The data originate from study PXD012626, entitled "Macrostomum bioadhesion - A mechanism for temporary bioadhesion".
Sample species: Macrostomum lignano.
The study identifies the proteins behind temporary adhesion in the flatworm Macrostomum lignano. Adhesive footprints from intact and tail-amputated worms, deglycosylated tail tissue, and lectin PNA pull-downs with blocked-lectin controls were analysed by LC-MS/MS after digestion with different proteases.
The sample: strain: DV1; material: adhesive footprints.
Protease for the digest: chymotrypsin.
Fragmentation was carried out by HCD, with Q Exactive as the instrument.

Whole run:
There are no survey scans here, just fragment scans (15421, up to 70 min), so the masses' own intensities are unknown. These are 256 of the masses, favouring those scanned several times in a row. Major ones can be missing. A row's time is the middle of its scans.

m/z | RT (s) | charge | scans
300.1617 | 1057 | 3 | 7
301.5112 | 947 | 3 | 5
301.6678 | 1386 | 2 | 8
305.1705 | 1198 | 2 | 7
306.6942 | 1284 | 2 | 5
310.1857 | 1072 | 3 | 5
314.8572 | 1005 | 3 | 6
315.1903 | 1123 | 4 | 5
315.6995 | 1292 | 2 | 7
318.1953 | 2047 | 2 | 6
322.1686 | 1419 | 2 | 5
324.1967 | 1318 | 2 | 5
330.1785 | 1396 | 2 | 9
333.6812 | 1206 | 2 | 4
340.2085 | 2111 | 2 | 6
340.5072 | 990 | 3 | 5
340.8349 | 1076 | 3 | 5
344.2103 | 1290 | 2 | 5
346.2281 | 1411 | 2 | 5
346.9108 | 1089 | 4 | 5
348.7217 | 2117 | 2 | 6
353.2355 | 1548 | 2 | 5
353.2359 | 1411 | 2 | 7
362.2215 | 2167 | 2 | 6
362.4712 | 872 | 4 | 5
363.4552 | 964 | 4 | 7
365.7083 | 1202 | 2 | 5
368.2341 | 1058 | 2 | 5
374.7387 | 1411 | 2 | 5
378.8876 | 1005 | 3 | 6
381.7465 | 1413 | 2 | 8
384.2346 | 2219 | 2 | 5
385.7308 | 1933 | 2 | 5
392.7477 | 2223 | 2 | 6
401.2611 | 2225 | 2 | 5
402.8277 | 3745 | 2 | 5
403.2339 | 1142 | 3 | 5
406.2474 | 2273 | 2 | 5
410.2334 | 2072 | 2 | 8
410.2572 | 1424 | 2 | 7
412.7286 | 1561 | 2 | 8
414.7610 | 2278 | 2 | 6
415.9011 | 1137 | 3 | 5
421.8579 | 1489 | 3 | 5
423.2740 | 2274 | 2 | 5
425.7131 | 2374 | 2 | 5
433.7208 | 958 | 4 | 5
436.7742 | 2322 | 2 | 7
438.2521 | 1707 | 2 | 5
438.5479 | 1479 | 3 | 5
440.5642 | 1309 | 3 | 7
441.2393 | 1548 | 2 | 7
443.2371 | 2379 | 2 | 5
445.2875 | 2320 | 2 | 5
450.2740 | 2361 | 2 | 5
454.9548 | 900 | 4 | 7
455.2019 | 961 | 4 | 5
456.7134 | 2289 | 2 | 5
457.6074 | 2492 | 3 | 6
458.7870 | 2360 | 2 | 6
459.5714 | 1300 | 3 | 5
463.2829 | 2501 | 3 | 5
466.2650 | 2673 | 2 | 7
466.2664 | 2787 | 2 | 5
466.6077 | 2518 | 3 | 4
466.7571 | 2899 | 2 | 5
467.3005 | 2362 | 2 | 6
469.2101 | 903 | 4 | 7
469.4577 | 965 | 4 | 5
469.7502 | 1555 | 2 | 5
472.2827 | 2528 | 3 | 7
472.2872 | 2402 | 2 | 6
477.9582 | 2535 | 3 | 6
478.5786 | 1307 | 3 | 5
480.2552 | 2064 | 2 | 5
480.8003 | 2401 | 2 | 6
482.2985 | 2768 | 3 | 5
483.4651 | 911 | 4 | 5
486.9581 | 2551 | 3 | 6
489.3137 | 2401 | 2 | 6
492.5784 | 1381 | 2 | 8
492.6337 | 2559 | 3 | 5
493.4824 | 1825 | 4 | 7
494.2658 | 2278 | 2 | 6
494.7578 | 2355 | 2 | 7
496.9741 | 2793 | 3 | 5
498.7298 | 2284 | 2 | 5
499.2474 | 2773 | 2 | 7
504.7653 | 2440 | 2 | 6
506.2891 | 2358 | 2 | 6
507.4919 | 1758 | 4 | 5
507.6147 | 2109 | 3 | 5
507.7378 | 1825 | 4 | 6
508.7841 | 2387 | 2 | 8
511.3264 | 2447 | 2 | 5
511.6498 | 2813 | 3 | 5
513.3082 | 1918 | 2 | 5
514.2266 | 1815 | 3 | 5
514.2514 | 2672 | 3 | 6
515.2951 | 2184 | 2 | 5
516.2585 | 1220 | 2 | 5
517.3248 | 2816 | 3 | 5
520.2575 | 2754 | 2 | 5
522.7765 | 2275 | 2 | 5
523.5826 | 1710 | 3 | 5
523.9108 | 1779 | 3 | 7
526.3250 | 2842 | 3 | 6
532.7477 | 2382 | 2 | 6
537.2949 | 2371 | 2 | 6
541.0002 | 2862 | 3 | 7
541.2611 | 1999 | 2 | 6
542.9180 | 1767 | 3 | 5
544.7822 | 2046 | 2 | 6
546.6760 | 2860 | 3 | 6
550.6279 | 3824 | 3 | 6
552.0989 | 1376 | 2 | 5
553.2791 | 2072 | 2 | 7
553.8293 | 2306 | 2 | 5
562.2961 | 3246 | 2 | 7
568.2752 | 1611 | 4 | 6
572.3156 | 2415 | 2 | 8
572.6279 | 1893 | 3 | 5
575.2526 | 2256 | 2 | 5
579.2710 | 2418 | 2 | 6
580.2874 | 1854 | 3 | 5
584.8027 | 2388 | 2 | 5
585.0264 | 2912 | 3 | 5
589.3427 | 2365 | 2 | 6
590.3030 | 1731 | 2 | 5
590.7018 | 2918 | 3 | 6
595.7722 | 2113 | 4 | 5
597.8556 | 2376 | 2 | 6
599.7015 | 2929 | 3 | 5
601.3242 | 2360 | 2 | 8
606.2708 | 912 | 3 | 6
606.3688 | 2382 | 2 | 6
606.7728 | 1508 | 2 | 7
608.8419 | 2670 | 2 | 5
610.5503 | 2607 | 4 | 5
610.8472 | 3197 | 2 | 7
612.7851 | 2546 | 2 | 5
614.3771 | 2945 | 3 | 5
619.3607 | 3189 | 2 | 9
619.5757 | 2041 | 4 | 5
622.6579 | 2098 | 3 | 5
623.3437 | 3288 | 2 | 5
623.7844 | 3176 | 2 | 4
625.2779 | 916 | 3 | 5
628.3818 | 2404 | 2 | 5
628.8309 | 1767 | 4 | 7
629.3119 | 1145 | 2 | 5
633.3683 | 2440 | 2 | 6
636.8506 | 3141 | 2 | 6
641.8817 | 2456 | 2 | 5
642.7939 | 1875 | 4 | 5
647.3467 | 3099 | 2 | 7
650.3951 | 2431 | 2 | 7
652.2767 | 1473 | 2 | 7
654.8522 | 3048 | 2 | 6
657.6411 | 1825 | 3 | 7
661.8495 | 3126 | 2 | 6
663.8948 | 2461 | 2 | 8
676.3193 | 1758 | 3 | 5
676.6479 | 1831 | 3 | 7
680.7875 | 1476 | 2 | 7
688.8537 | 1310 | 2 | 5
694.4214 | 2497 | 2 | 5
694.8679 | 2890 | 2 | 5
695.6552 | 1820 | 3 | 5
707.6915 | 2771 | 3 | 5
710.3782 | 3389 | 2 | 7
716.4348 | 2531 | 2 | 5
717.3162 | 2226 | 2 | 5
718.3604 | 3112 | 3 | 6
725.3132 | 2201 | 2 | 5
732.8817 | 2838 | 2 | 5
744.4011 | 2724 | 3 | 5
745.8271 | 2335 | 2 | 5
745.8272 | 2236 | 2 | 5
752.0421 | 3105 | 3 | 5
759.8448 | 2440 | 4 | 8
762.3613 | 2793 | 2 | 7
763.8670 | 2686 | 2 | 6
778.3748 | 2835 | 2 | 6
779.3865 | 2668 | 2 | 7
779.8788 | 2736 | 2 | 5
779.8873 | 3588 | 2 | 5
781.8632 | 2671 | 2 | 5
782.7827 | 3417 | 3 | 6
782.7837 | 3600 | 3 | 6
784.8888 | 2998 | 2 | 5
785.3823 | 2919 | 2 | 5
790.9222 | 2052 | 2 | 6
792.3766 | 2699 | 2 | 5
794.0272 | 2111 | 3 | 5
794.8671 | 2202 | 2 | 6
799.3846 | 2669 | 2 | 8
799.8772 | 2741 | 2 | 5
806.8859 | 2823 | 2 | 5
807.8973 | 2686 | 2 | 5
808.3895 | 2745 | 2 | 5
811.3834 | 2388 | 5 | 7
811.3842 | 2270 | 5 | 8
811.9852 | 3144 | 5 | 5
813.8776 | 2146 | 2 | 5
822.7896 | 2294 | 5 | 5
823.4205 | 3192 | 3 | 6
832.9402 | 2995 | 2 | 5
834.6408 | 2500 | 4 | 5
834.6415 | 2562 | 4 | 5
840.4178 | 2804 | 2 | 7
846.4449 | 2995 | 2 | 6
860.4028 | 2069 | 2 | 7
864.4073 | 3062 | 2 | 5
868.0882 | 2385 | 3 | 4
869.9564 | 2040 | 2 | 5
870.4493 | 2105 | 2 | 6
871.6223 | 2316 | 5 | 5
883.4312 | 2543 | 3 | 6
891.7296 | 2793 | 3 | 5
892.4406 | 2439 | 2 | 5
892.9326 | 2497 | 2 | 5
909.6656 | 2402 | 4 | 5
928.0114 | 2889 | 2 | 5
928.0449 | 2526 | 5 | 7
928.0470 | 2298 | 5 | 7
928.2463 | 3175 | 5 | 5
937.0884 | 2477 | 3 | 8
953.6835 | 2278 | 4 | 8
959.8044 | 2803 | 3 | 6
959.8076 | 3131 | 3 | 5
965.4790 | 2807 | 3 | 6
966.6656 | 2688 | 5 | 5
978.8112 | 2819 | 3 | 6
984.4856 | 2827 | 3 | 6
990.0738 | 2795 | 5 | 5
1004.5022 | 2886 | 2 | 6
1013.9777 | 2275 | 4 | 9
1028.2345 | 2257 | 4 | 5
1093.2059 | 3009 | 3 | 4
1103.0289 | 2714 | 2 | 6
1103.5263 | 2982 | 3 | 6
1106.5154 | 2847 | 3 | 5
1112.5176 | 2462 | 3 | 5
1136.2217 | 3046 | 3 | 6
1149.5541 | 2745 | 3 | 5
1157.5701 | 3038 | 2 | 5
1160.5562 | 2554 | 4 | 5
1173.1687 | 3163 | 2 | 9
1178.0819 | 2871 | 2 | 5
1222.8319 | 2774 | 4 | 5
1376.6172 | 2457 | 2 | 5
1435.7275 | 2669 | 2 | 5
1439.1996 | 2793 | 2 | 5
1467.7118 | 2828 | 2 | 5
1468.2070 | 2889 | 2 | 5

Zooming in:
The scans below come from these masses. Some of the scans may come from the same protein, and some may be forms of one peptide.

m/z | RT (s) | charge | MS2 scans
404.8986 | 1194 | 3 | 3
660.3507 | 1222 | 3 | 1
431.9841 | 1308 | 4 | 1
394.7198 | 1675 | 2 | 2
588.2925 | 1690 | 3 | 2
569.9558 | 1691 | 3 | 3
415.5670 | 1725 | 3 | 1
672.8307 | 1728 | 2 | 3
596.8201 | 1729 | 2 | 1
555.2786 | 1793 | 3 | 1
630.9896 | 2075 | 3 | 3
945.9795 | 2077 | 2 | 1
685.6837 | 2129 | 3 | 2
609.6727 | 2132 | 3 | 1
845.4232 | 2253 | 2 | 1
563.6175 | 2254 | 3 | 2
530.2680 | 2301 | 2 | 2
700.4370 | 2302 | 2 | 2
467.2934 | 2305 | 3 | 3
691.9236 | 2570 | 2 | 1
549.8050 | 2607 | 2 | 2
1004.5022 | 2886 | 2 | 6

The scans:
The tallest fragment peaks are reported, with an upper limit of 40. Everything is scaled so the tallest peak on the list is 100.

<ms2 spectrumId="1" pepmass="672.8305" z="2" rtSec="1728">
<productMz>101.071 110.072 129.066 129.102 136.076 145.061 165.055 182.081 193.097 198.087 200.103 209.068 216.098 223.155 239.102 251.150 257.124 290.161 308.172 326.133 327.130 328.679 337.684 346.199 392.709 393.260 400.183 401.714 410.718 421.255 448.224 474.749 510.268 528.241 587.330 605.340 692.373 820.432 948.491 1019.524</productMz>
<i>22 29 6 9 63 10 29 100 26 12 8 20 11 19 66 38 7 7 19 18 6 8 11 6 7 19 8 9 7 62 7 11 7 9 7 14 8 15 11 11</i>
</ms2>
Identified fragments:
101.071	imm. Q
110.072	imm. H
136.076	imm. Y
145.061	internal-SG
182.081	y1
198.087	internal-SQ-18
200.103	internal-QA
216.098	internal-SQ
223.155	a2
239.102	y2
251.150	b2
257.124	internal-QQ
290.161	b3-18
308.172	b3
326.133	y3
337.684	b7-18^2+
393.260	a4
400.183	internal-PSSQ
401.714	b8-18^2+
410.718	b8^2+
421.255	b4
474.749	b9^2+
510.268	b10^2+
528.241	internal-PSSQQ
587.330	b6-18
605.340	b6
692.373	b7
820.432	b8
948.491	b9
1019.524	b10
Best match: HLGLPSSQQASGY
Confidence in the match: near certain
Other possibilities: none found

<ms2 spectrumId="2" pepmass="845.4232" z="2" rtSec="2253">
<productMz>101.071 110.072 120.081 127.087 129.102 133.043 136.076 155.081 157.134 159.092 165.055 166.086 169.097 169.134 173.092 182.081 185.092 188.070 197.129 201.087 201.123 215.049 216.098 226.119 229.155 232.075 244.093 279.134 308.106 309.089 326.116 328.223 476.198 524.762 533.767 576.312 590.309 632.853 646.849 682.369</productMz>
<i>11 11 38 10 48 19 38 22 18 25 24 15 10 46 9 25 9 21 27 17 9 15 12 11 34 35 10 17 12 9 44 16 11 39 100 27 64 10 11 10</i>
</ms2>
Identified fragments:
110.072	imm. H
120.081	imm. F
133.043	imm. C(cam)
166.086	y1
173.092	a2
201.087	b2
308.106	y2-18
326.116	y2
524.762	b10-18^2+
533.767	b10^2+
590.309	b11^2+
646.849	b12^2+
682.369	b13^2+
Best match: EAVSSRIHADLIAC[Carbamidomethyl]F picked at isotope +1
Confidence in the match: very likely
Other possibilities: none found

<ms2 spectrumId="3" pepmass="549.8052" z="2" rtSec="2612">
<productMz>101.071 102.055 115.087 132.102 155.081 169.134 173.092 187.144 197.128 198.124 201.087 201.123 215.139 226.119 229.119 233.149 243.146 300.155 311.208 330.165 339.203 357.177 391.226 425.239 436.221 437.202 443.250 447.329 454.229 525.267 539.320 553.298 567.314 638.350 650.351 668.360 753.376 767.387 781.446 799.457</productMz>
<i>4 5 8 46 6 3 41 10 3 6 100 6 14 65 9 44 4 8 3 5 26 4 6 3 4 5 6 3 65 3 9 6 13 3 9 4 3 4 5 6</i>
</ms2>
Identified fragments:
101.071	imm. Q
102.055	imm. E
132.102	y1
169.134	internal-VP-28
173.092	a2
197.128	internal-VP
198.124	internal-PQ-28
201.087	b2
201.123	internal-EV-28
215.139	y2-18
226.119	internal-PQ
229.119	internal-EV
233.149	y2
300.155	b3
330.165	internal-DLT
339.203	internal-PQL
357.177	internal-QLD
443.250	y4-18
454.229	internal-EVPQ
525.267	b5
567.314	internal-PQLDL
638.350	b6
668.360	internal-PQLDLT
753.376	b7
781.446	y7-18
799.457	y7
Best match: AEVPQLDLTL
Confidence in the match: near certain
Other possibilities: none found

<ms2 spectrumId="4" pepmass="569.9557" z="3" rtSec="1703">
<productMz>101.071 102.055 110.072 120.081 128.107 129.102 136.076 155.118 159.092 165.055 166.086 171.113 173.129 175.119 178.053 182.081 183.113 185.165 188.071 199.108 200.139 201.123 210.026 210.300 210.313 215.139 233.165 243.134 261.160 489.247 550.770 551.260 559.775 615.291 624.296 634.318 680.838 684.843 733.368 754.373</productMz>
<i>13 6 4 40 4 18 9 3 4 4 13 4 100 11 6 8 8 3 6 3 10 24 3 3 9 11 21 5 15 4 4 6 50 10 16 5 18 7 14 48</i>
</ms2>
Identified fragments:
102.055	imm. E
120.081	imm. F
171.113	internal-PT-28
173.129	a2
175.119	y1
183.113	b2-18
199.108	internal-PT
201.123	b2
215.139	internal-LE-28
233.165	internal-FL-28
243.134	internal-LE
261.160	internal-FL
550.770	y9-18^2+
551.260	y9-17^2+
559.775	y9^2+
615.291	y10-18^2+
624.296	y10^2+
680.838	y11^2+
754.373	y12^2+
Best match: TVFLEPTTEEETRR
Confidence in the match: very likely
Other possibilities: none found

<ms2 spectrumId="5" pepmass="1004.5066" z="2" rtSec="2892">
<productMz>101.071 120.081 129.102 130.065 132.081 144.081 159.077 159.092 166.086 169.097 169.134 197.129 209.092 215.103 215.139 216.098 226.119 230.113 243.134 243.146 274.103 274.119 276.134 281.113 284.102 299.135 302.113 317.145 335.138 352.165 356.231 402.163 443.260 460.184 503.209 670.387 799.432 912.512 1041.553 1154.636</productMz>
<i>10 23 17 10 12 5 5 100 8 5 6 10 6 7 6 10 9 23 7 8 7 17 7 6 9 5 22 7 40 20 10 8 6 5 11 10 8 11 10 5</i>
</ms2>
Identified fragments:
101.071	imm. Q
120.081	imm. F
159.077	internal-SA
159.092	imm. W
166.086	y1
197.129	internal-IT-18
215.139	internal-IT
216.098	internal-SQ
226.119	b2-17
230.113	internal-TQ
243.134	internal-EI
243.146	b2
274.103	internal-SAD
274.119	internal-DW-28
299.135	internal-TQS-18
302.113	internal-DW
317.145	internal-TQS
352.165	y2
356.231	b3
402.163	internal-QSAD
443.260	b4
460.184	internal-SADW
670.387	b6
799.432	b7
912.512	b8
1041.553	b9
1154.636	b10
Best match: NKLSQVEIEITQSADWF
Confidence in the match: near certain
Other possibilities: none found

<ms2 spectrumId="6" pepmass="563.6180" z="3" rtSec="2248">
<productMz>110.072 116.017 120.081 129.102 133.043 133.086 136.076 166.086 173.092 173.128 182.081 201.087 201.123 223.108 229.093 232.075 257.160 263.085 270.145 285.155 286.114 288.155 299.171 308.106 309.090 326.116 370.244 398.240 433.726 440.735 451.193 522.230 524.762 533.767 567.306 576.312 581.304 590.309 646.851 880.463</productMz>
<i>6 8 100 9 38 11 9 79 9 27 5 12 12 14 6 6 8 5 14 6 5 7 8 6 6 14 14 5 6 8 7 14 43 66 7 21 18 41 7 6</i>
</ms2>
Identified fragments:
110.072	imm. H
120.081	imm. F
133.043	imm. C(cam)
166.086	y1
173.092	a2
201.087	b2
232.075	internal-AC[Carbamidomethyl]
308.106	y2-18
326.116	y2
440.735	b8^2+
524.762	b10-18^2+
533.767	b10^2+
581.304	b11-18^2+
590.309	b11^2+
646.851	b12^2+
880.463	b8
Best match: EAVSSRIHADLIAC[Carbamidomethyl]F
Confidence in the match: near certain
Other possibilities: none found

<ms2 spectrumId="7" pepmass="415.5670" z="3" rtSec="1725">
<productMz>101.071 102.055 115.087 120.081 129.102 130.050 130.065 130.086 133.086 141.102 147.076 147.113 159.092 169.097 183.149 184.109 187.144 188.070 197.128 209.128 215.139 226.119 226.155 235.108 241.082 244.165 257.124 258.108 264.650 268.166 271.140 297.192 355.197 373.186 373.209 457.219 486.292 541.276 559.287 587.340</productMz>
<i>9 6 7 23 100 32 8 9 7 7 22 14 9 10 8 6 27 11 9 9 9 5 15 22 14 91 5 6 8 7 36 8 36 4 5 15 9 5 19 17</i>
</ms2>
Identified fragments:
102.055	imm. E
120.081	imm. F
129.102	y1-18
130.086	y1-17
141.102	internal-PA-28
147.113	y1
169.097	internal-PA
187.144	internal-TI-28
197.128	internal-TI-18
215.139	internal-TI
226.155	y2-18
235.108	a2
244.165	y2
268.166	internal-PAV
271.140	b5-18^2+
297.192	internal-KPA
355.197	y3-18
373.186	b3-18
373.209	y3
486.292	y4
541.276	b5-18
559.287	b5
587.340	y5
Best match: DFKPAVTIEPK
Confidence in the match: near certain
Other possibilities: none found

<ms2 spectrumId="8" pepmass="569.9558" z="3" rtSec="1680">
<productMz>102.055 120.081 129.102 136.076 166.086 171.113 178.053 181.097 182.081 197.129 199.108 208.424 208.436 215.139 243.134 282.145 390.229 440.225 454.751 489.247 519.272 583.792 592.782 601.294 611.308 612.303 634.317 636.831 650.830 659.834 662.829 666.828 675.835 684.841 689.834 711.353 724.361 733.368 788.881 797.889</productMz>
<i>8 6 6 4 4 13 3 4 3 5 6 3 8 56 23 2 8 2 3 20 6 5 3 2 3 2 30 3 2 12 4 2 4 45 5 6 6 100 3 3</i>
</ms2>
Identified fragments:
102.055	imm. E
120.081	imm. F
166.086	y1
171.113	internal-PT-28
181.097	internal-PT-18
199.108	internal-PT
215.139	a2
243.134	b2
390.229	y6^2+
454.751	y7^2+
489.247	y12^3+
519.272	y8^2+
583.792	y9^2+
634.317	y10^2+
662.829	b11-18^2+
675.835	y11-18^2+
684.841	y11^2+
724.361	y12-18^2+
733.368	y12^2+
788.881	y13-18^2+
797.889	y13^2+
Best match: LEPTTEEETRRTVF
Confidence in the match: near certain
Other possibilities: none found

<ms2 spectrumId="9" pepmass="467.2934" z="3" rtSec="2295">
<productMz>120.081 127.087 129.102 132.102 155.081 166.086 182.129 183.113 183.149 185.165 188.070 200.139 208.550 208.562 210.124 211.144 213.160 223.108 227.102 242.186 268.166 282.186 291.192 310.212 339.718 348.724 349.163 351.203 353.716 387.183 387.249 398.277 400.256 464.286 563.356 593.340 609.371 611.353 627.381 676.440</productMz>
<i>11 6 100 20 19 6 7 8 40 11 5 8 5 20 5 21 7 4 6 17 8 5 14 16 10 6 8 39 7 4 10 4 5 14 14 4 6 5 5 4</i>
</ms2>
Identified fragments:
120.081	imm. F
166.086	y1
200.139	a2
210.124	b2-18
223.108	y2
310.212	internal-PIV
351.203	y3
353.716	b7-18^2+
387.249	y7^2+
398.277	internal-VIKG
400.256	internal-KASL
464.286	y4
563.356	y5
609.371	b6-18
627.381	b6
676.440	y6
Best match: QVKASLPIVIKGF
Confidence in the match: near certain
Other possibilities: none found

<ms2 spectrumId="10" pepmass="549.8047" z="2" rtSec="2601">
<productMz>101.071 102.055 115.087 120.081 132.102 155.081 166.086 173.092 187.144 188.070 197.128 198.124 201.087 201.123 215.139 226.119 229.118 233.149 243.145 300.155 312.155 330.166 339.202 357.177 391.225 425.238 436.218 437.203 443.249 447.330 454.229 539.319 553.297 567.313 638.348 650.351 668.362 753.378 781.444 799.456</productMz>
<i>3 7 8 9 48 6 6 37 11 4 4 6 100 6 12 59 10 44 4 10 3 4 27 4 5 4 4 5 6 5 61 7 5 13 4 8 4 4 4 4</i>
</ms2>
The same precursor as scan 3 and at about the same time. Recurring here: scan 3's b2, b3, b6, b7, y1, y2 and y7.
Identified fragments:
101.071	imm. Q
102.055	imm. E
132.102	y1
173.092	a2
197.128	internal-VP
198.124	internal-PQ-28
201.087	b2
201.123	internal-EV-28
215.139	y2-18
226.119	internal-PQ
229.118	internal-EV
233.149	y2
300.155	b3
312.155	internal-DLT-18
330.166	internal-DLT
339.202	internal-PQL
357.177	internal-QLD
443.249	y4-18
454.229	internal-EVPQ
567.313	internal-PQLDL
638.348	b6
668.362	internal-PQLDLT
753.378	b7
781.444	y7-18
799.456	y7
Best match: AEVPQLDLTL
Confidence in the match: near certain
Other possibilities: none found

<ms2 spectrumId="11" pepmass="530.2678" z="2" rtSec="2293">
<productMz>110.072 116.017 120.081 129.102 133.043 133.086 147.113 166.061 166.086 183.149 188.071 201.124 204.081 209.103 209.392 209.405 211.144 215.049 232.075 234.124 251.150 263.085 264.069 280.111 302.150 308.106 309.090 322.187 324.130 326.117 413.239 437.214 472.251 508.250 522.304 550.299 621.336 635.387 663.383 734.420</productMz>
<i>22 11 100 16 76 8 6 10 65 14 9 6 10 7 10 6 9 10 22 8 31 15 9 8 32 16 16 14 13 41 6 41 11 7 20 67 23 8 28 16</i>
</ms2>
Against scan 6, this peptide measures about 629.31 Da lighter. Shared peaks include scan 6's y1 and y2. Shifted by that mass: scan 6's b8 to 251.150 (b2 here).
Identified fragments:
110.072	imm. H
120.081	imm. F
133.043	imm. C(cam)
166.086	y1
204.081	internal-AC[Carbamidomethyl]-28
209.103	internal-HA
232.075	internal-AC[Carbamidomethyl]
251.150	b2
308.106	y2-18
322.187	b3
324.130	internal-HAD
326.117	y2
413.239	internal-ADLI
437.214	b4
522.304	a5
550.299	b5
635.387	a6
663.383	b6
734.420	b7
Best match: IHADLIAC[Carbamidomethyl]F
Confidence in the match: near certain
Other possibilities: none found

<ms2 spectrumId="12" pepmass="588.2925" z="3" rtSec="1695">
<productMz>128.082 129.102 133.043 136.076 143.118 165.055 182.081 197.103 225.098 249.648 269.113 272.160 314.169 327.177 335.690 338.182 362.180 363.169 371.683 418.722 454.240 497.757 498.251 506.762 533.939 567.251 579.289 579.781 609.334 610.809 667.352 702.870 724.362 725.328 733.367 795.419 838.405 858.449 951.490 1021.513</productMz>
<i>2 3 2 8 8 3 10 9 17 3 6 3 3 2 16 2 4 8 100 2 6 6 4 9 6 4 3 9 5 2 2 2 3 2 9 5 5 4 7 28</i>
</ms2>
Identified fragments:
133.043	imm. C(cam)
136.076	imm. Y
182.081	y1
249.648	b4^2+
314.169	b5^2+
363.169	b6-17^2+
371.683	b6^2+
610.809	b10-17^2+
667.352	b11-17^2+
702.870	b12-17^2+
725.328	b6-17
795.419	y6
1021.513	y8
Best match: RNAREDPELRIAC[Carbamidomethyl]Y
Confidence in the match: very likely
Other possibilities: none found

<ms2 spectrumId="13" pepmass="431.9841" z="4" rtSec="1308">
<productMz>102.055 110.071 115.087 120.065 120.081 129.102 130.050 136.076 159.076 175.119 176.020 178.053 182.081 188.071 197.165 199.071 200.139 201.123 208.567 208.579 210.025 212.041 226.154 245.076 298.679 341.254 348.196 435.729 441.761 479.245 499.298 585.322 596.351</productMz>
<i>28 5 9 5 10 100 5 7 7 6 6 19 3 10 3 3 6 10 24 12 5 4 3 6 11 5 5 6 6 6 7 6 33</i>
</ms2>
Identified fragments:
102.055	imm. E
175.119	y1
298.679	y5^2+
341.254	b3
441.761	y8^2+
499.298	y4
585.322	b5
596.351	y5
Best match: KVIEDEESAKPPQVR
Confidence in the match: very likely
Other possibilities: none found

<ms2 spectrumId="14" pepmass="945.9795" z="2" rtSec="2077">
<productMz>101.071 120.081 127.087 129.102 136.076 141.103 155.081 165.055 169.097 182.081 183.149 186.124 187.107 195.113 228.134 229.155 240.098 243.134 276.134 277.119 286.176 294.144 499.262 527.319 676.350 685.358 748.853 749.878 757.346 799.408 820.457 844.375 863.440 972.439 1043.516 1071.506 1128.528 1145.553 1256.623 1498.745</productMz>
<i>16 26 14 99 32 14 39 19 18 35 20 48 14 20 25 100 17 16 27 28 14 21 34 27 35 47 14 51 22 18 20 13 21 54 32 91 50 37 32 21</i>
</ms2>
Identified fragments:
101.071	imm. Q
120.081	imm. F
186.124	internal-GK
228.134	internal-IN
243.134	internal-IE
276.134	y2-18
277.119	y2-17
294.144	y2
499.262	b4
676.350	b12-18^2+
685.358	b12^2+
749.878	b13^2+
757.346	b6
799.408	b14^2+
820.457	y7
844.375	b7
863.440	b15^2+
972.439	b8
1043.516	a9
1071.506	b9
1128.528	b10
1256.623	b11
1498.745	b13
Best match: RINDEESQVGKIEVQF
Confidence in the match: near certain
Other possibilities: none found

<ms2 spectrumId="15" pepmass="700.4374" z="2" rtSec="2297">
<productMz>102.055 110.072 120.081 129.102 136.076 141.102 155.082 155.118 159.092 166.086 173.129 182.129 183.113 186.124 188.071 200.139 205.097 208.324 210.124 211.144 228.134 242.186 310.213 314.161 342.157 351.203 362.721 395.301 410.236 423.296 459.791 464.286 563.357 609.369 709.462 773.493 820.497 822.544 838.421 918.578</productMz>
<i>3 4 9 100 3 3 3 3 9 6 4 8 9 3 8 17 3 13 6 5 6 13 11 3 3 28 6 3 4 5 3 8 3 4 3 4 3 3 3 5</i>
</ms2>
Same neutral mass as scan 9, at another charge and at about the same time. The peaks in common include scan 9's y1, y3, y4 and y5.
Identified fragments:
120.081	imm. F
166.086	y1
200.139	a2
205.097	y2-18
210.124	b2-18
228.134	b2
310.213	internal-PIV
351.203	y3
362.721	b7^2+
410.236	b4-17
423.296	internal-LPIV
459.791	b9-18^2+
464.286	y4
563.357	y5
609.369	b6-18
773.493	y7
820.497	b8-17
918.578	b9-18
Best match: QVKASLPIVIKGF
Confidence in the match: near certain
Other possibilities: none found

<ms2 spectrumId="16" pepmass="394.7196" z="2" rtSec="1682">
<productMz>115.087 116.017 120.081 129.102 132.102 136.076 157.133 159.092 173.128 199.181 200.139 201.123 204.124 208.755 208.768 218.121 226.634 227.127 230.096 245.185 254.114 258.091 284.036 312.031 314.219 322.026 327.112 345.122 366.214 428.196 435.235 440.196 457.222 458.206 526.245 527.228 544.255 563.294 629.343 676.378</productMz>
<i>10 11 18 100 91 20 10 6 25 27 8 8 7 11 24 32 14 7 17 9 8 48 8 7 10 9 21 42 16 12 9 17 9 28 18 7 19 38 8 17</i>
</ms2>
Identified fragments:
132.102	y1
200.139	b2
245.185	y2
327.112	internal-PC[Carbamidomethyl]S-18
345.122	internal-PC[Carbamidomethyl]S
440.196	b4-17
457.222	b4
458.206	internal-PC[Carbamidomethyl]SL
526.245	b5-18
527.228	b5-17
544.255	b5
Best match: KAPC[Carbamidomethyl]SLL
Confidence in the match: very likely
Other possibilities: none found

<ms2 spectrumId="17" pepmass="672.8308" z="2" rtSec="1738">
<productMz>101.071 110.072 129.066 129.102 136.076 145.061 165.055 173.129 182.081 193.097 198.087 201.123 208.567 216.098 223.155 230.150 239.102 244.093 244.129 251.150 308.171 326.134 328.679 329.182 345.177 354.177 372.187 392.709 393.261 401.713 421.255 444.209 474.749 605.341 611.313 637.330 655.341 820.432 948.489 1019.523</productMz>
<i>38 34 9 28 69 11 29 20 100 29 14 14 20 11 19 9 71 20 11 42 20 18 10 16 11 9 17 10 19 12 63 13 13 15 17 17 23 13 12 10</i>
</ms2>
Same precursor as scan 1 and at about the same time. Shared peaks include that scan's b6, b8, b9, b9^2+, b10, y1, y2 and y3.
Identified fragments:
101.071	imm. Q
110.072	imm. H
136.076	imm. Y
145.061	internal-SG
182.081	y1
198.087	internal-SQ-18
216.098	internal-SQ
223.155	a2
239.102	y2
251.150	b2
308.171	b3
326.134	y3
393.261	a4
401.713	b8-18^2+
421.255	b4
474.749	b9^2+
605.341	b6
820.432	b8
948.489	b9
1019.523	b10
Best match: HLGLPSSQQASGY
Confidence in the match: near certain
Other possibilities: none found

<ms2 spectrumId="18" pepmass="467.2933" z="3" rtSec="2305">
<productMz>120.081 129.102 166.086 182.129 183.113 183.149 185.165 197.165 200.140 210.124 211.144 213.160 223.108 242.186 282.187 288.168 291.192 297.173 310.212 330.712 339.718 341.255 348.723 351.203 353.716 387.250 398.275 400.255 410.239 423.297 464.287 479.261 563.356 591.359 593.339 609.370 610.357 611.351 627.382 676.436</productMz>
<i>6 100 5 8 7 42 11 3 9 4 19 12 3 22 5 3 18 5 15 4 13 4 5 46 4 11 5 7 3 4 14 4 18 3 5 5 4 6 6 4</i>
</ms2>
Same precursor as scan 9 and at about the same time. The peaks in common include scan 9's b6, y1, y2, y3, y4, y5, y6 and y7^2+.
Identified fragments:
120.081	imm. F
166.086	y1
200.140	a2
210.124	b2-18
223.108	y2
310.212	internal-PIV
341.255	internal-VIK
351.203	y3
353.716	b7-18^2+
387.250	y7^2+
398.275	internal-VIKG
400.255	internal-KASL
410.239	b4-17
423.297	internal-LPIV
464.287	y4
563.356	y5
609.370	b6-18
610.357	b6-17
627.382	b6
676.436	y6
Best match: QVKASLPIVIKGF
Confidence in the match: near certain
Other possibilities: none found

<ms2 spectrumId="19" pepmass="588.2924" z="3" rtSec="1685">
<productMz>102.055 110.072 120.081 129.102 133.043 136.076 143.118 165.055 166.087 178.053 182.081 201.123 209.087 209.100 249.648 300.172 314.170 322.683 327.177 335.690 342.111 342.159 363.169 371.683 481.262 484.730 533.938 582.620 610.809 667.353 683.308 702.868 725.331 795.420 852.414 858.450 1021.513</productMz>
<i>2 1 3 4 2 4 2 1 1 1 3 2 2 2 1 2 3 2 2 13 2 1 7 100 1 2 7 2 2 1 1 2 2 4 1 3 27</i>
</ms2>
Same precursor as scan 12 and at about the same time. Shared peaks include scan 12's b4^2+, b5^2+, b6^2+, y1, y6 and y8.
Identified fragments:
102.055	imm. E
133.043	imm. C(cam)
136.076	imm. Y
182.081	y1
249.648	b4^2+
314.170	b5^2+
342.111	y2
363.169	b6-17^2+
371.683	b6^2+
481.262	b4-17
484.730	b8^2+
582.620	parent-17^3+
610.809	b10-17^2+
667.353	b11-17^2+
702.868	b12-17^2+
725.331	b6-17
795.420	y6
1021.513	y8
Best match: RNAREDPELRIAC[Carbamidomethyl]Y
Confidence in the match: very likely
Other possibilities: none found

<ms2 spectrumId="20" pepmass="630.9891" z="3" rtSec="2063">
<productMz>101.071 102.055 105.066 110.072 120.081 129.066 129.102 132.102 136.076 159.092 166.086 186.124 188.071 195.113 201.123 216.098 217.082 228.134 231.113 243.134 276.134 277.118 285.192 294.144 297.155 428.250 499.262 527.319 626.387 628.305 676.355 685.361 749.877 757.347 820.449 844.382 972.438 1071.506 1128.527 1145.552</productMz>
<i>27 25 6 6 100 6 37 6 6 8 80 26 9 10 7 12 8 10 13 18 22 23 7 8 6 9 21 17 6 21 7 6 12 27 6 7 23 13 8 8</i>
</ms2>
The same neutral mass as scan 14, in a different charge state and at about the same time. Shared peaks include scan 14's b7, b8, b9, b10, b12^2+, b13^2+, y2 and y7.
Identified fragments:
101.071	imm. Q
102.055	imm. E
120.081	imm. F
166.086	y1
186.124	internal-GK
216.098	internal-SQ
217.082	internal-ES
228.134	internal-IN
243.134	internal-IE
276.134	y2-18
277.118	y2-17
285.192	internal-VGK
294.144	y2
428.250	internal-GKIE
499.262	b4
628.305	b5
676.355	b12-18^2+
685.361	b12^2+
749.877	b13^2+
757.347	b6
820.449	y7
844.382	b7
972.438	b8
1071.506	b9
1128.527	b10
Best match: RINDEESQVGKIEVQF
Confidence in the match: near certain
Other possibilities: none found

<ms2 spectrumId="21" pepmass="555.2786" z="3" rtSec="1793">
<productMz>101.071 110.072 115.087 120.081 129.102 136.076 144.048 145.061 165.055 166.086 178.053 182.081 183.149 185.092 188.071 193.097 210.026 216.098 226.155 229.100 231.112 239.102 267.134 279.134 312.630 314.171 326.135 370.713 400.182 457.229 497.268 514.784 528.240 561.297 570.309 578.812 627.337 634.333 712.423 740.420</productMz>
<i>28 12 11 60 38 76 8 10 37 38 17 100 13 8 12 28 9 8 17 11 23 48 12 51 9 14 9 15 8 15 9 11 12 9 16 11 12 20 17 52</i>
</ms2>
Compared with scan 17, the neutral mass is about 319.17 Da heavier. Recurring here: that scan's y1, y2 and y3. Shifted by that mass, divided by the ion's charge: that scan's b2 to 570.309 (b4 here), b3 to 627.337 (b5 here), b4 to 740.420 (b6 here), b9^2+ to 634.333 (b11^2+ here).
Identified fragments:
101.071	imm. Q
110.072	imm. H
136.076	imm. Y
145.061	internal-SG
182.081	y1
185.092	internal-PS
216.098	internal-SQ
239.102	y2
314.171	b5^2+
326.135	y3
370.713	b6^2+
400.182	internal-PSSQ
457.229	b3
497.268	b9-18^2+
528.240	internal-PSSQQ
561.297	b10-18^2+
570.309	b4
627.337	b5
634.333	b11^2+
712.423	a6
740.420	b6
Best match: RYHLGLPSSQQASGY
Confidence in the match: near certain
Other possibilities: none found

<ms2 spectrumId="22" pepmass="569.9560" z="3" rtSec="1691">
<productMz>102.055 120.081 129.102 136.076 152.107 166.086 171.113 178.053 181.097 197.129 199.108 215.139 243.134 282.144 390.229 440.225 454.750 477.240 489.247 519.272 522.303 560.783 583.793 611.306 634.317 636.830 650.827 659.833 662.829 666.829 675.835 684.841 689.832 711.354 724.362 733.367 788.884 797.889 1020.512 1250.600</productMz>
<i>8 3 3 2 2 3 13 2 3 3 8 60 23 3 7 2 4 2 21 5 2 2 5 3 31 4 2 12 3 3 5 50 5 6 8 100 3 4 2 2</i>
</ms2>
Same precursor as scan 8 and at about the same time. Shared peaks include scan 8's y7^2+, y8^2+, y9^2+, y10^2+, y11^2+, y12^2+, y12^3+ and y13^2+.
Identified fragments:
102.055	imm. E
120.081	imm. F
166.086	y1
171.113	internal-PT-28
181.097	internal-PT-18
199.108	internal-PT
215.139	a2
243.134	b2
390.229	y6^2+
454.750	y7^2+
489.247	y12^3+
519.272	y8^2+
522.303	y4
583.793	y9^2+
634.317	y10^2+
662.829	b11-18^2+
675.835	y11-18^2+
684.841	y11^2+
724.362	y12-18^2+
733.367	y12^2+
788.884	y13-18^2+
797.889	y13^2+
1020.512	y8-17
1250.600	y10-17
Best match: LEPTTEEETRRTVF
Confidence in the match: near certain
Other possibilities: none found

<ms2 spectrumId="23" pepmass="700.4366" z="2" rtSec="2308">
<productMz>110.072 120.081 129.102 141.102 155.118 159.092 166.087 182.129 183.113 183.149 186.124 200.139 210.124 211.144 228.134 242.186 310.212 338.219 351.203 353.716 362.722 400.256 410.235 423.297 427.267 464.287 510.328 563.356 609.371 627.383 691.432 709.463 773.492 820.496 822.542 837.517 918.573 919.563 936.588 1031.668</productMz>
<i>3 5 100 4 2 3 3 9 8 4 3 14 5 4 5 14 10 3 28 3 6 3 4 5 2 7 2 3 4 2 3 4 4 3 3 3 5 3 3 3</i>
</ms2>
The same neutral mass as scan 9, in a different charge state and at about the same time. Recurring here: scan 9's b6, y1, y3, y4 and y5.
Identified fragments:
120.081	imm. F
166.087	y1
183.149	internal-LP-28
186.124	internal-KG
200.139	a2
210.124	b2-18
211.144	internal-LP
228.134	b2
242.186	internal-IK
310.212	internal-PIV
338.219	b3-18
351.203	y3
353.716	b7-18^2+
362.722	b7^2+
400.256	internal-KASL
410.235	b4-17
423.297	internal-LPIV
427.267	b4
464.287	y4
563.356	y5
609.371	b6-18
627.383	b6
691.432	parent-18^2+
773.492	y7
820.496	b8-17
837.517	b8
918.573	b9-18
919.563	b9-17
936.588	b9
1031.668	b10-18
Best match: QVKASLPIVIKGF
Confidence in the match: near certain
Other possibilities: none found

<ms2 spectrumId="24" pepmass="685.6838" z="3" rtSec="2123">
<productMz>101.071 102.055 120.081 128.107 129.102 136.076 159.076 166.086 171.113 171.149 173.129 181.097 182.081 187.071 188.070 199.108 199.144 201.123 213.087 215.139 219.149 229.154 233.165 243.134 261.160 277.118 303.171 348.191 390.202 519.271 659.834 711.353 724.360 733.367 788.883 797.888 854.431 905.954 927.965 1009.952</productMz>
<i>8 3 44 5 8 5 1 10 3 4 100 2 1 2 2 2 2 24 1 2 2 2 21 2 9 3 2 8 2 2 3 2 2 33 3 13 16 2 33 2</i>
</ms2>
Relative to scan 22, this peptide measures about 347.18 Da heavier. Shared peaks include scan 22's y1, y8^2+, y12^2+ and y13^2+.
Identified fragments:
102.055	imm. E
120.081	imm. F
166.086	y1
171.113	internal-PT-28
173.129	a2
181.097	internal-PT-18
199.108	internal-PT
201.123	b2
215.139	internal-LE-28
233.165	internal-FL-28
243.134	internal-LE
261.160	internal-FL
348.191	b3
390.202	internal-FLE
519.271	y8^2+
724.360	y12-18^2+
733.367	y12^2+
788.883	y13-18^2+
797.888	y13^2+
854.431	y14^2+
927.965	y15^2+
Best match: TVFLEPTTEEETRRTVF
Confidence in the match: very likely
Other possibilities: none found

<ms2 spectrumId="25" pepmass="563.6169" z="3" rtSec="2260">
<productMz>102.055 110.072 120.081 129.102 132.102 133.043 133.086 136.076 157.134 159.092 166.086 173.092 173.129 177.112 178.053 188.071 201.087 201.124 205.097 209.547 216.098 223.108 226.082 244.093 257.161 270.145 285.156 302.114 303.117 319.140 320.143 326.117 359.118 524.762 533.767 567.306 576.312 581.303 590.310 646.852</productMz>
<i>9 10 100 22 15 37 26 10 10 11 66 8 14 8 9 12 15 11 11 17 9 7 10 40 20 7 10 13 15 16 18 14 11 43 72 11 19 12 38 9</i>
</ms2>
Same precursor as scan 6 and at about the same time. Shared peaks include scan 6's b2, b10^2+, b11^2+, b12^2+, y1 and y2.
Identified fragments:
102.055	a1
110.072	imm. H
120.081	imm. F
133.043	imm. C(cam)
166.086	y1
173.092	a2
201.087	b2
326.117	y2
524.762	b10-18^2+
533.767	b10^2+
581.303	b11-18^2+
590.310	b11^2+
646.852	b12^2+
Best match: EAVSSRIHADLIAC[Carbamidomethyl]F
Confidence in the match: very likely
Other possibilities: none found

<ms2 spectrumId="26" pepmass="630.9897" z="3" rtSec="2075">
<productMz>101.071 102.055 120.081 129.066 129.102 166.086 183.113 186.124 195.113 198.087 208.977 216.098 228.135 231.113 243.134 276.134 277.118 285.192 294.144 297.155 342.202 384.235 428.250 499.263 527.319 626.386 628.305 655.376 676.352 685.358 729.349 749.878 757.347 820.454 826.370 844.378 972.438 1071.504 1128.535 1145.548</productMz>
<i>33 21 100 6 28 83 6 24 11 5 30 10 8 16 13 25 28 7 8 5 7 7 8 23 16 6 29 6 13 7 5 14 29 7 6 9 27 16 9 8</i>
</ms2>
The same precursor as scan 20 and at about the same time. The peaks in common include scan 20's b8, b9, b10, b12^2+, b13^2+, y1, y2 and y7.
Identified fragments:
101.071	imm. Q
102.055	imm. E
120.081	imm. F
166.086	y1
186.124	internal-GK
198.087	internal-SQ-18
216.098	internal-SQ
228.135	internal-IN
243.134	internal-IE
276.134	y2-18
277.118	y2-17
285.192	internal-VGK
294.144	y2
342.202	internal-IEV
384.235	b3
428.250	internal-GKIE
499.263	b4
628.305	b5
676.352	b12-18^2+
685.358	b12^2+
729.349	a6
749.878	b13^2+
757.347	b6
820.454	y7
826.370	b7-18
844.378	b7
972.438	b8
1071.504	b9
1128.535	b10
Best match: RINDEESQVGKIEVQF
Confidence in the match: near certain
Other possibilities: none found

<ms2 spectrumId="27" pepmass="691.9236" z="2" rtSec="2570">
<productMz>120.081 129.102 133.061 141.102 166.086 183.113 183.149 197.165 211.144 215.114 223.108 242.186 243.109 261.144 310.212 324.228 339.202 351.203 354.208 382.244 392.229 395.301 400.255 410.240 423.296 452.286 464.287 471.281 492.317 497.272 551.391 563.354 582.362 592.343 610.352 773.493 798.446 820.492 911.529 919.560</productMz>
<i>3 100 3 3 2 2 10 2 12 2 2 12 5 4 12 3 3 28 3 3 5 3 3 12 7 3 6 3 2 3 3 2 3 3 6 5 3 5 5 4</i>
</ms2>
Against scan 18, this peptide measures about 17.03 Da lighter. Shared peaks include that scan's y1, y2, y3, y4 and y5. Moved by the same mass: scan 18's b6 to 610.352.
Identified fragments:
120.081	imm. F
166.086	y1
183.113	a2
223.108	y2
310.212	internal-PIV
324.228	internal-LPI
339.202	b3
351.203	y3
354.208	b7^2+
382.244	a4
392.229	b4-18
400.255	internal-KASL
410.240	b4
423.296	internal-LPIV
464.287	y4
497.272	b5
551.391	internal-PIVIK
563.354	y5
582.362	a6
592.343	b6-18
610.352	b6
773.493	y7
820.492	b8
919.560	b9
Best match: [Gln->pyro-Glu]-QVKASLPIVIKGF
Confidence in the match: near certain
Other possibilities: none found

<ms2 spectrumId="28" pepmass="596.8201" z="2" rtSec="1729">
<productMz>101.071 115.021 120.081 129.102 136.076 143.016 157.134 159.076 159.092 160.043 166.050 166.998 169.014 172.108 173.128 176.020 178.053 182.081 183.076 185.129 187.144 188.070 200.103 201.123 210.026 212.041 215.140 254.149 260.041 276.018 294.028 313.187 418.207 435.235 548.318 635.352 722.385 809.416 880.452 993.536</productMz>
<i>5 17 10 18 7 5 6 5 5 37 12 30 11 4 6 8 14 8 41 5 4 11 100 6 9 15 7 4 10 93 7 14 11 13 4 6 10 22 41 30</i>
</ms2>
Identified fragments:
101.071	imm. Q
136.076	imm. Y
157.134	internal-IA-28
159.076	internal-AS
172.108	a2
173.128	internal-SL-28
182.081	y1
183.076	b2-17
185.129	internal-IA
200.103	b2
201.123	internal-SL
313.187	b3
418.207	y3-17
435.235	y3
548.318	y4
635.352	y5
722.385	y6
809.416	y7
880.452	y8
993.536	y9
Best match: AQIASSSLPRY
Confidence in the match: near certain
Other possibilities: none found

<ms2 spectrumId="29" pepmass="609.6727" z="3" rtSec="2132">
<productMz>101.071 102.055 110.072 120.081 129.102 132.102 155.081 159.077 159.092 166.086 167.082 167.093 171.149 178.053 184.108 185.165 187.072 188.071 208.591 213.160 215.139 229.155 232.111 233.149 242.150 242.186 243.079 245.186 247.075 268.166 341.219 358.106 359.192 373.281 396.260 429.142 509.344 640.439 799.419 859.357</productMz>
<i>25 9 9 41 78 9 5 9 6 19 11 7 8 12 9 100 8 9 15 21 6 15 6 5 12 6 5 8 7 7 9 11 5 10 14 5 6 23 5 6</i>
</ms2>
Identified fragments:
101.071	imm. Q
132.102	y1
185.165	a2
213.160	b2
245.186	y2
268.166	internal-PGL
341.219	b3
373.281	y3
396.260	internal-PGLK
509.344	internal-PGLKL
640.439	y6
799.419	y15-17^2+
Best match: VIQMDASDAKQPGLKLL
Confidence in the match: very likely
Other possibilities: none found

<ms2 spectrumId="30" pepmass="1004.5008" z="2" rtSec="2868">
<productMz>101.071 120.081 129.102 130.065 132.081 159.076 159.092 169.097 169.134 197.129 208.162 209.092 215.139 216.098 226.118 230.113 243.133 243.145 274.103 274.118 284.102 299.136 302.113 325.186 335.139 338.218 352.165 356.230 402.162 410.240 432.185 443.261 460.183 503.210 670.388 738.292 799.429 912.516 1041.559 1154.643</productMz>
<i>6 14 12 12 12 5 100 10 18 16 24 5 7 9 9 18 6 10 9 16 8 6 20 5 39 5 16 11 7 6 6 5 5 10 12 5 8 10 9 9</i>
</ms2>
Same precursor as scan 5 and at about the same time. Shared peaks include that scan's b3, b4, b6, b7, b8, b9, b10 and y2.
Identified fragments:
101.071	imm. Q
120.081	imm. F
159.076	internal-SA
159.092	imm. W
197.129	internal-IT-18
215.139	internal-IT
216.098	internal-SQ
226.118	b2-17
230.113	internal-TQ
243.133	internal-EI
243.145	b2
274.103	internal-SAD
274.118	internal-DW-28
302.113	internal-DW
338.218	b3-18
352.165	y2
356.230	b3
402.162	internal-QSAD
443.261	b4
460.183	internal-SADW
670.388	b6
799.429	b7
912.516	b8
1041.559	b9
1154.643	b10
Best match: NKLSQVEIEITQSADWF
Confidence in the match: near certain
Other possibilities: none found

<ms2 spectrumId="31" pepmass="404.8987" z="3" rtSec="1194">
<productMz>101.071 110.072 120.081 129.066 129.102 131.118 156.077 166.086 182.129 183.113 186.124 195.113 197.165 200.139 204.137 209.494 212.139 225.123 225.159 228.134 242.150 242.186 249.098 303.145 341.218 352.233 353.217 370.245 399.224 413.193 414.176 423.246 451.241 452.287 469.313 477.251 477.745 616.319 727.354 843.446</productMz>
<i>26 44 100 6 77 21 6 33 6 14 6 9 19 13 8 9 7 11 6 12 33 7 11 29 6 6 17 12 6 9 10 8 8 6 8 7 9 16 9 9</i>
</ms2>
Identified fragments:
101.071	imm. Q
110.072	imm. H
120.081	imm. F
166.086	y1
186.124	internal-GK
200.139	internal-QV-28
225.159	b2-17
228.134	internal-QV
242.150	internal-LQ
242.186	b2
303.145	y2
341.218	internal-LQV
352.233	b3-18
353.217	b3-17
370.245	b3
399.224	parent-17^3+
413.193	y3-18
414.176	y3-17
451.241	internal-GKQH
452.287	b4-17
469.313	b4
477.745	y8-17^2+
616.319	y5
727.354	y6-17
843.446	y7
Best match: KLQVQGKQHF
Confidence in the match: near certain
Other possibilities: none found

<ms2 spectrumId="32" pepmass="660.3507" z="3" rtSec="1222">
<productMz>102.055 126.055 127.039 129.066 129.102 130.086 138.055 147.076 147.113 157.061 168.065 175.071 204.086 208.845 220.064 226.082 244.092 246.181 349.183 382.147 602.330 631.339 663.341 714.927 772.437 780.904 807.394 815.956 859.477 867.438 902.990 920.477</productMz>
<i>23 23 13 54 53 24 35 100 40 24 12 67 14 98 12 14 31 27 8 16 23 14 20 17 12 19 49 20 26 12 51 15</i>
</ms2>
Identified fragments:
102.055	imm. E
129.102	y1-18
130.086	y1-17
147.076	a2
147.113	y1
157.061	b2-18
175.071	b2
244.092	b3-18
246.181	y2
602.330	y17^3+
631.339	y18^3+
714.927	y13^2+
772.437	y14^2+
815.956	y15^2+
859.477	y16^2+
867.438	b17^2+
902.990	y17^2+
Best match: SSSSSDELRKSGKAEAIVK
Confidence in the match: very likely
Other possibilities: none found

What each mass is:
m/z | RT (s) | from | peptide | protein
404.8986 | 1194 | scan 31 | KLQVQGKQHF | VWFD domain-containing protein (A0A267G4B8)
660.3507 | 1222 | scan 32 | SSSSSDELRKSGKAEAIVK | VWFD domain-containing protein (A0A267G4B8)
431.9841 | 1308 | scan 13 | KVIEDEESAKPPQVR | VWFD domain-containing protein (A0A267G4B8)
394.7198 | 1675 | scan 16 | KAPC[Carbamidomethyl]SLL | VWFD domain-containing protein (A0A267G4B8)
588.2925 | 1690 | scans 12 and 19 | RNAREDPELRIAC[Carbamidomethyl]Y | VWFD domain-containing protein (A0A267G4B8)
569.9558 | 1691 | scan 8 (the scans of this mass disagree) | LEPTTEEETRRTVF | VWFD domain-containing protein (A0A267G4B8)
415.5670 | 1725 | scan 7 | DFKPAVTIEPK | VWFD domain-containing protein (A0A267G4B8)
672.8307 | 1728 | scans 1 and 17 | HLGLPSSQQASGY | VWFD domain-containing protein (A0A267G4B8)
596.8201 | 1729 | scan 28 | AQIASSSLPRY | VWFD domain-containing protein (A0A267G4B8)
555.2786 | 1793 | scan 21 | RYHLGLPSSQQASGY | VWFD domain-containing protein (A0A267G4B8)
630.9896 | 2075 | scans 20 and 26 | RINDEESQVGKIEVQF | VWFD domain-containing protein (A0A267G4B8)
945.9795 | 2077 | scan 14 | RINDEESQVGKIEVQF | VWFD domain-containing protein (A0A267G4B8)
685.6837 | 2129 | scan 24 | TVFLEPTTEEETRRTVF | VWFD domain-containing protein (A0A267G4B8)
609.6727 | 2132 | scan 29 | VIQMDASDAKQPGLKLL | VWFD domain-containing protein (A0A267G4B8)
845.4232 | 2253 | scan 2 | EAVSSRIHADLIAC[Carbamidomethyl]F picked at isotope +1 | VWFD domain-containing protein (A0A267G4B8)
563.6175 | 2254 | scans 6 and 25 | EAVSSRIHADLIAC[Carbamidomethyl]F | VWFD domain-containing protein (A0A267G4B8)
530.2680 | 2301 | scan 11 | IHADLIAC[Carbamidomethyl]F | VWFD domain-containing protein (A0A267G4B8)
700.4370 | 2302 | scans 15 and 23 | QVKASLPIVIKGF | VWFD domain-containing protein (A0A267G4B8)
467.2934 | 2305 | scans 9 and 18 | QVKASLPIVIKGF | VWFD domain-containing protein (A0A267G4B8)
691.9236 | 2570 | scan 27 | [Gln->pyro-Glu]-QVKASLPIVIKGF | VWFD domain-containing protein (A0A267G4B8)
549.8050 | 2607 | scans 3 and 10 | AEVPQLDLTL | VWFD domain-containing protein (A0A267G4B8)
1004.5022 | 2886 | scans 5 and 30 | NKLSQVEIEITQSADWF | VWFD domain-containing protein (A0A267G4B8)

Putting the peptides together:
- Scans 1, 2, 3, 4, 5, 6, 7, 8, 9, 10, 11, 12, 13, 14, 15, 16, 17, 18, 19, 20, 21, 22, 23, 24, 25, 26, 27, 28, 29, 30, 31 and 32: 19 peptides of VWFD domain-containing protein (BOX15_Mlig008746g5, A0A267G4B8). These scans cover residues 707-735, 773-783, 914-923, 940-958, 999-1009, 1014-1026, 1057-1073, 1140-1149, 1155-1161, 1168-1184, 1190-1204, 1246-1260, 1299-1314 and 1375-1391 of its 2152 residues.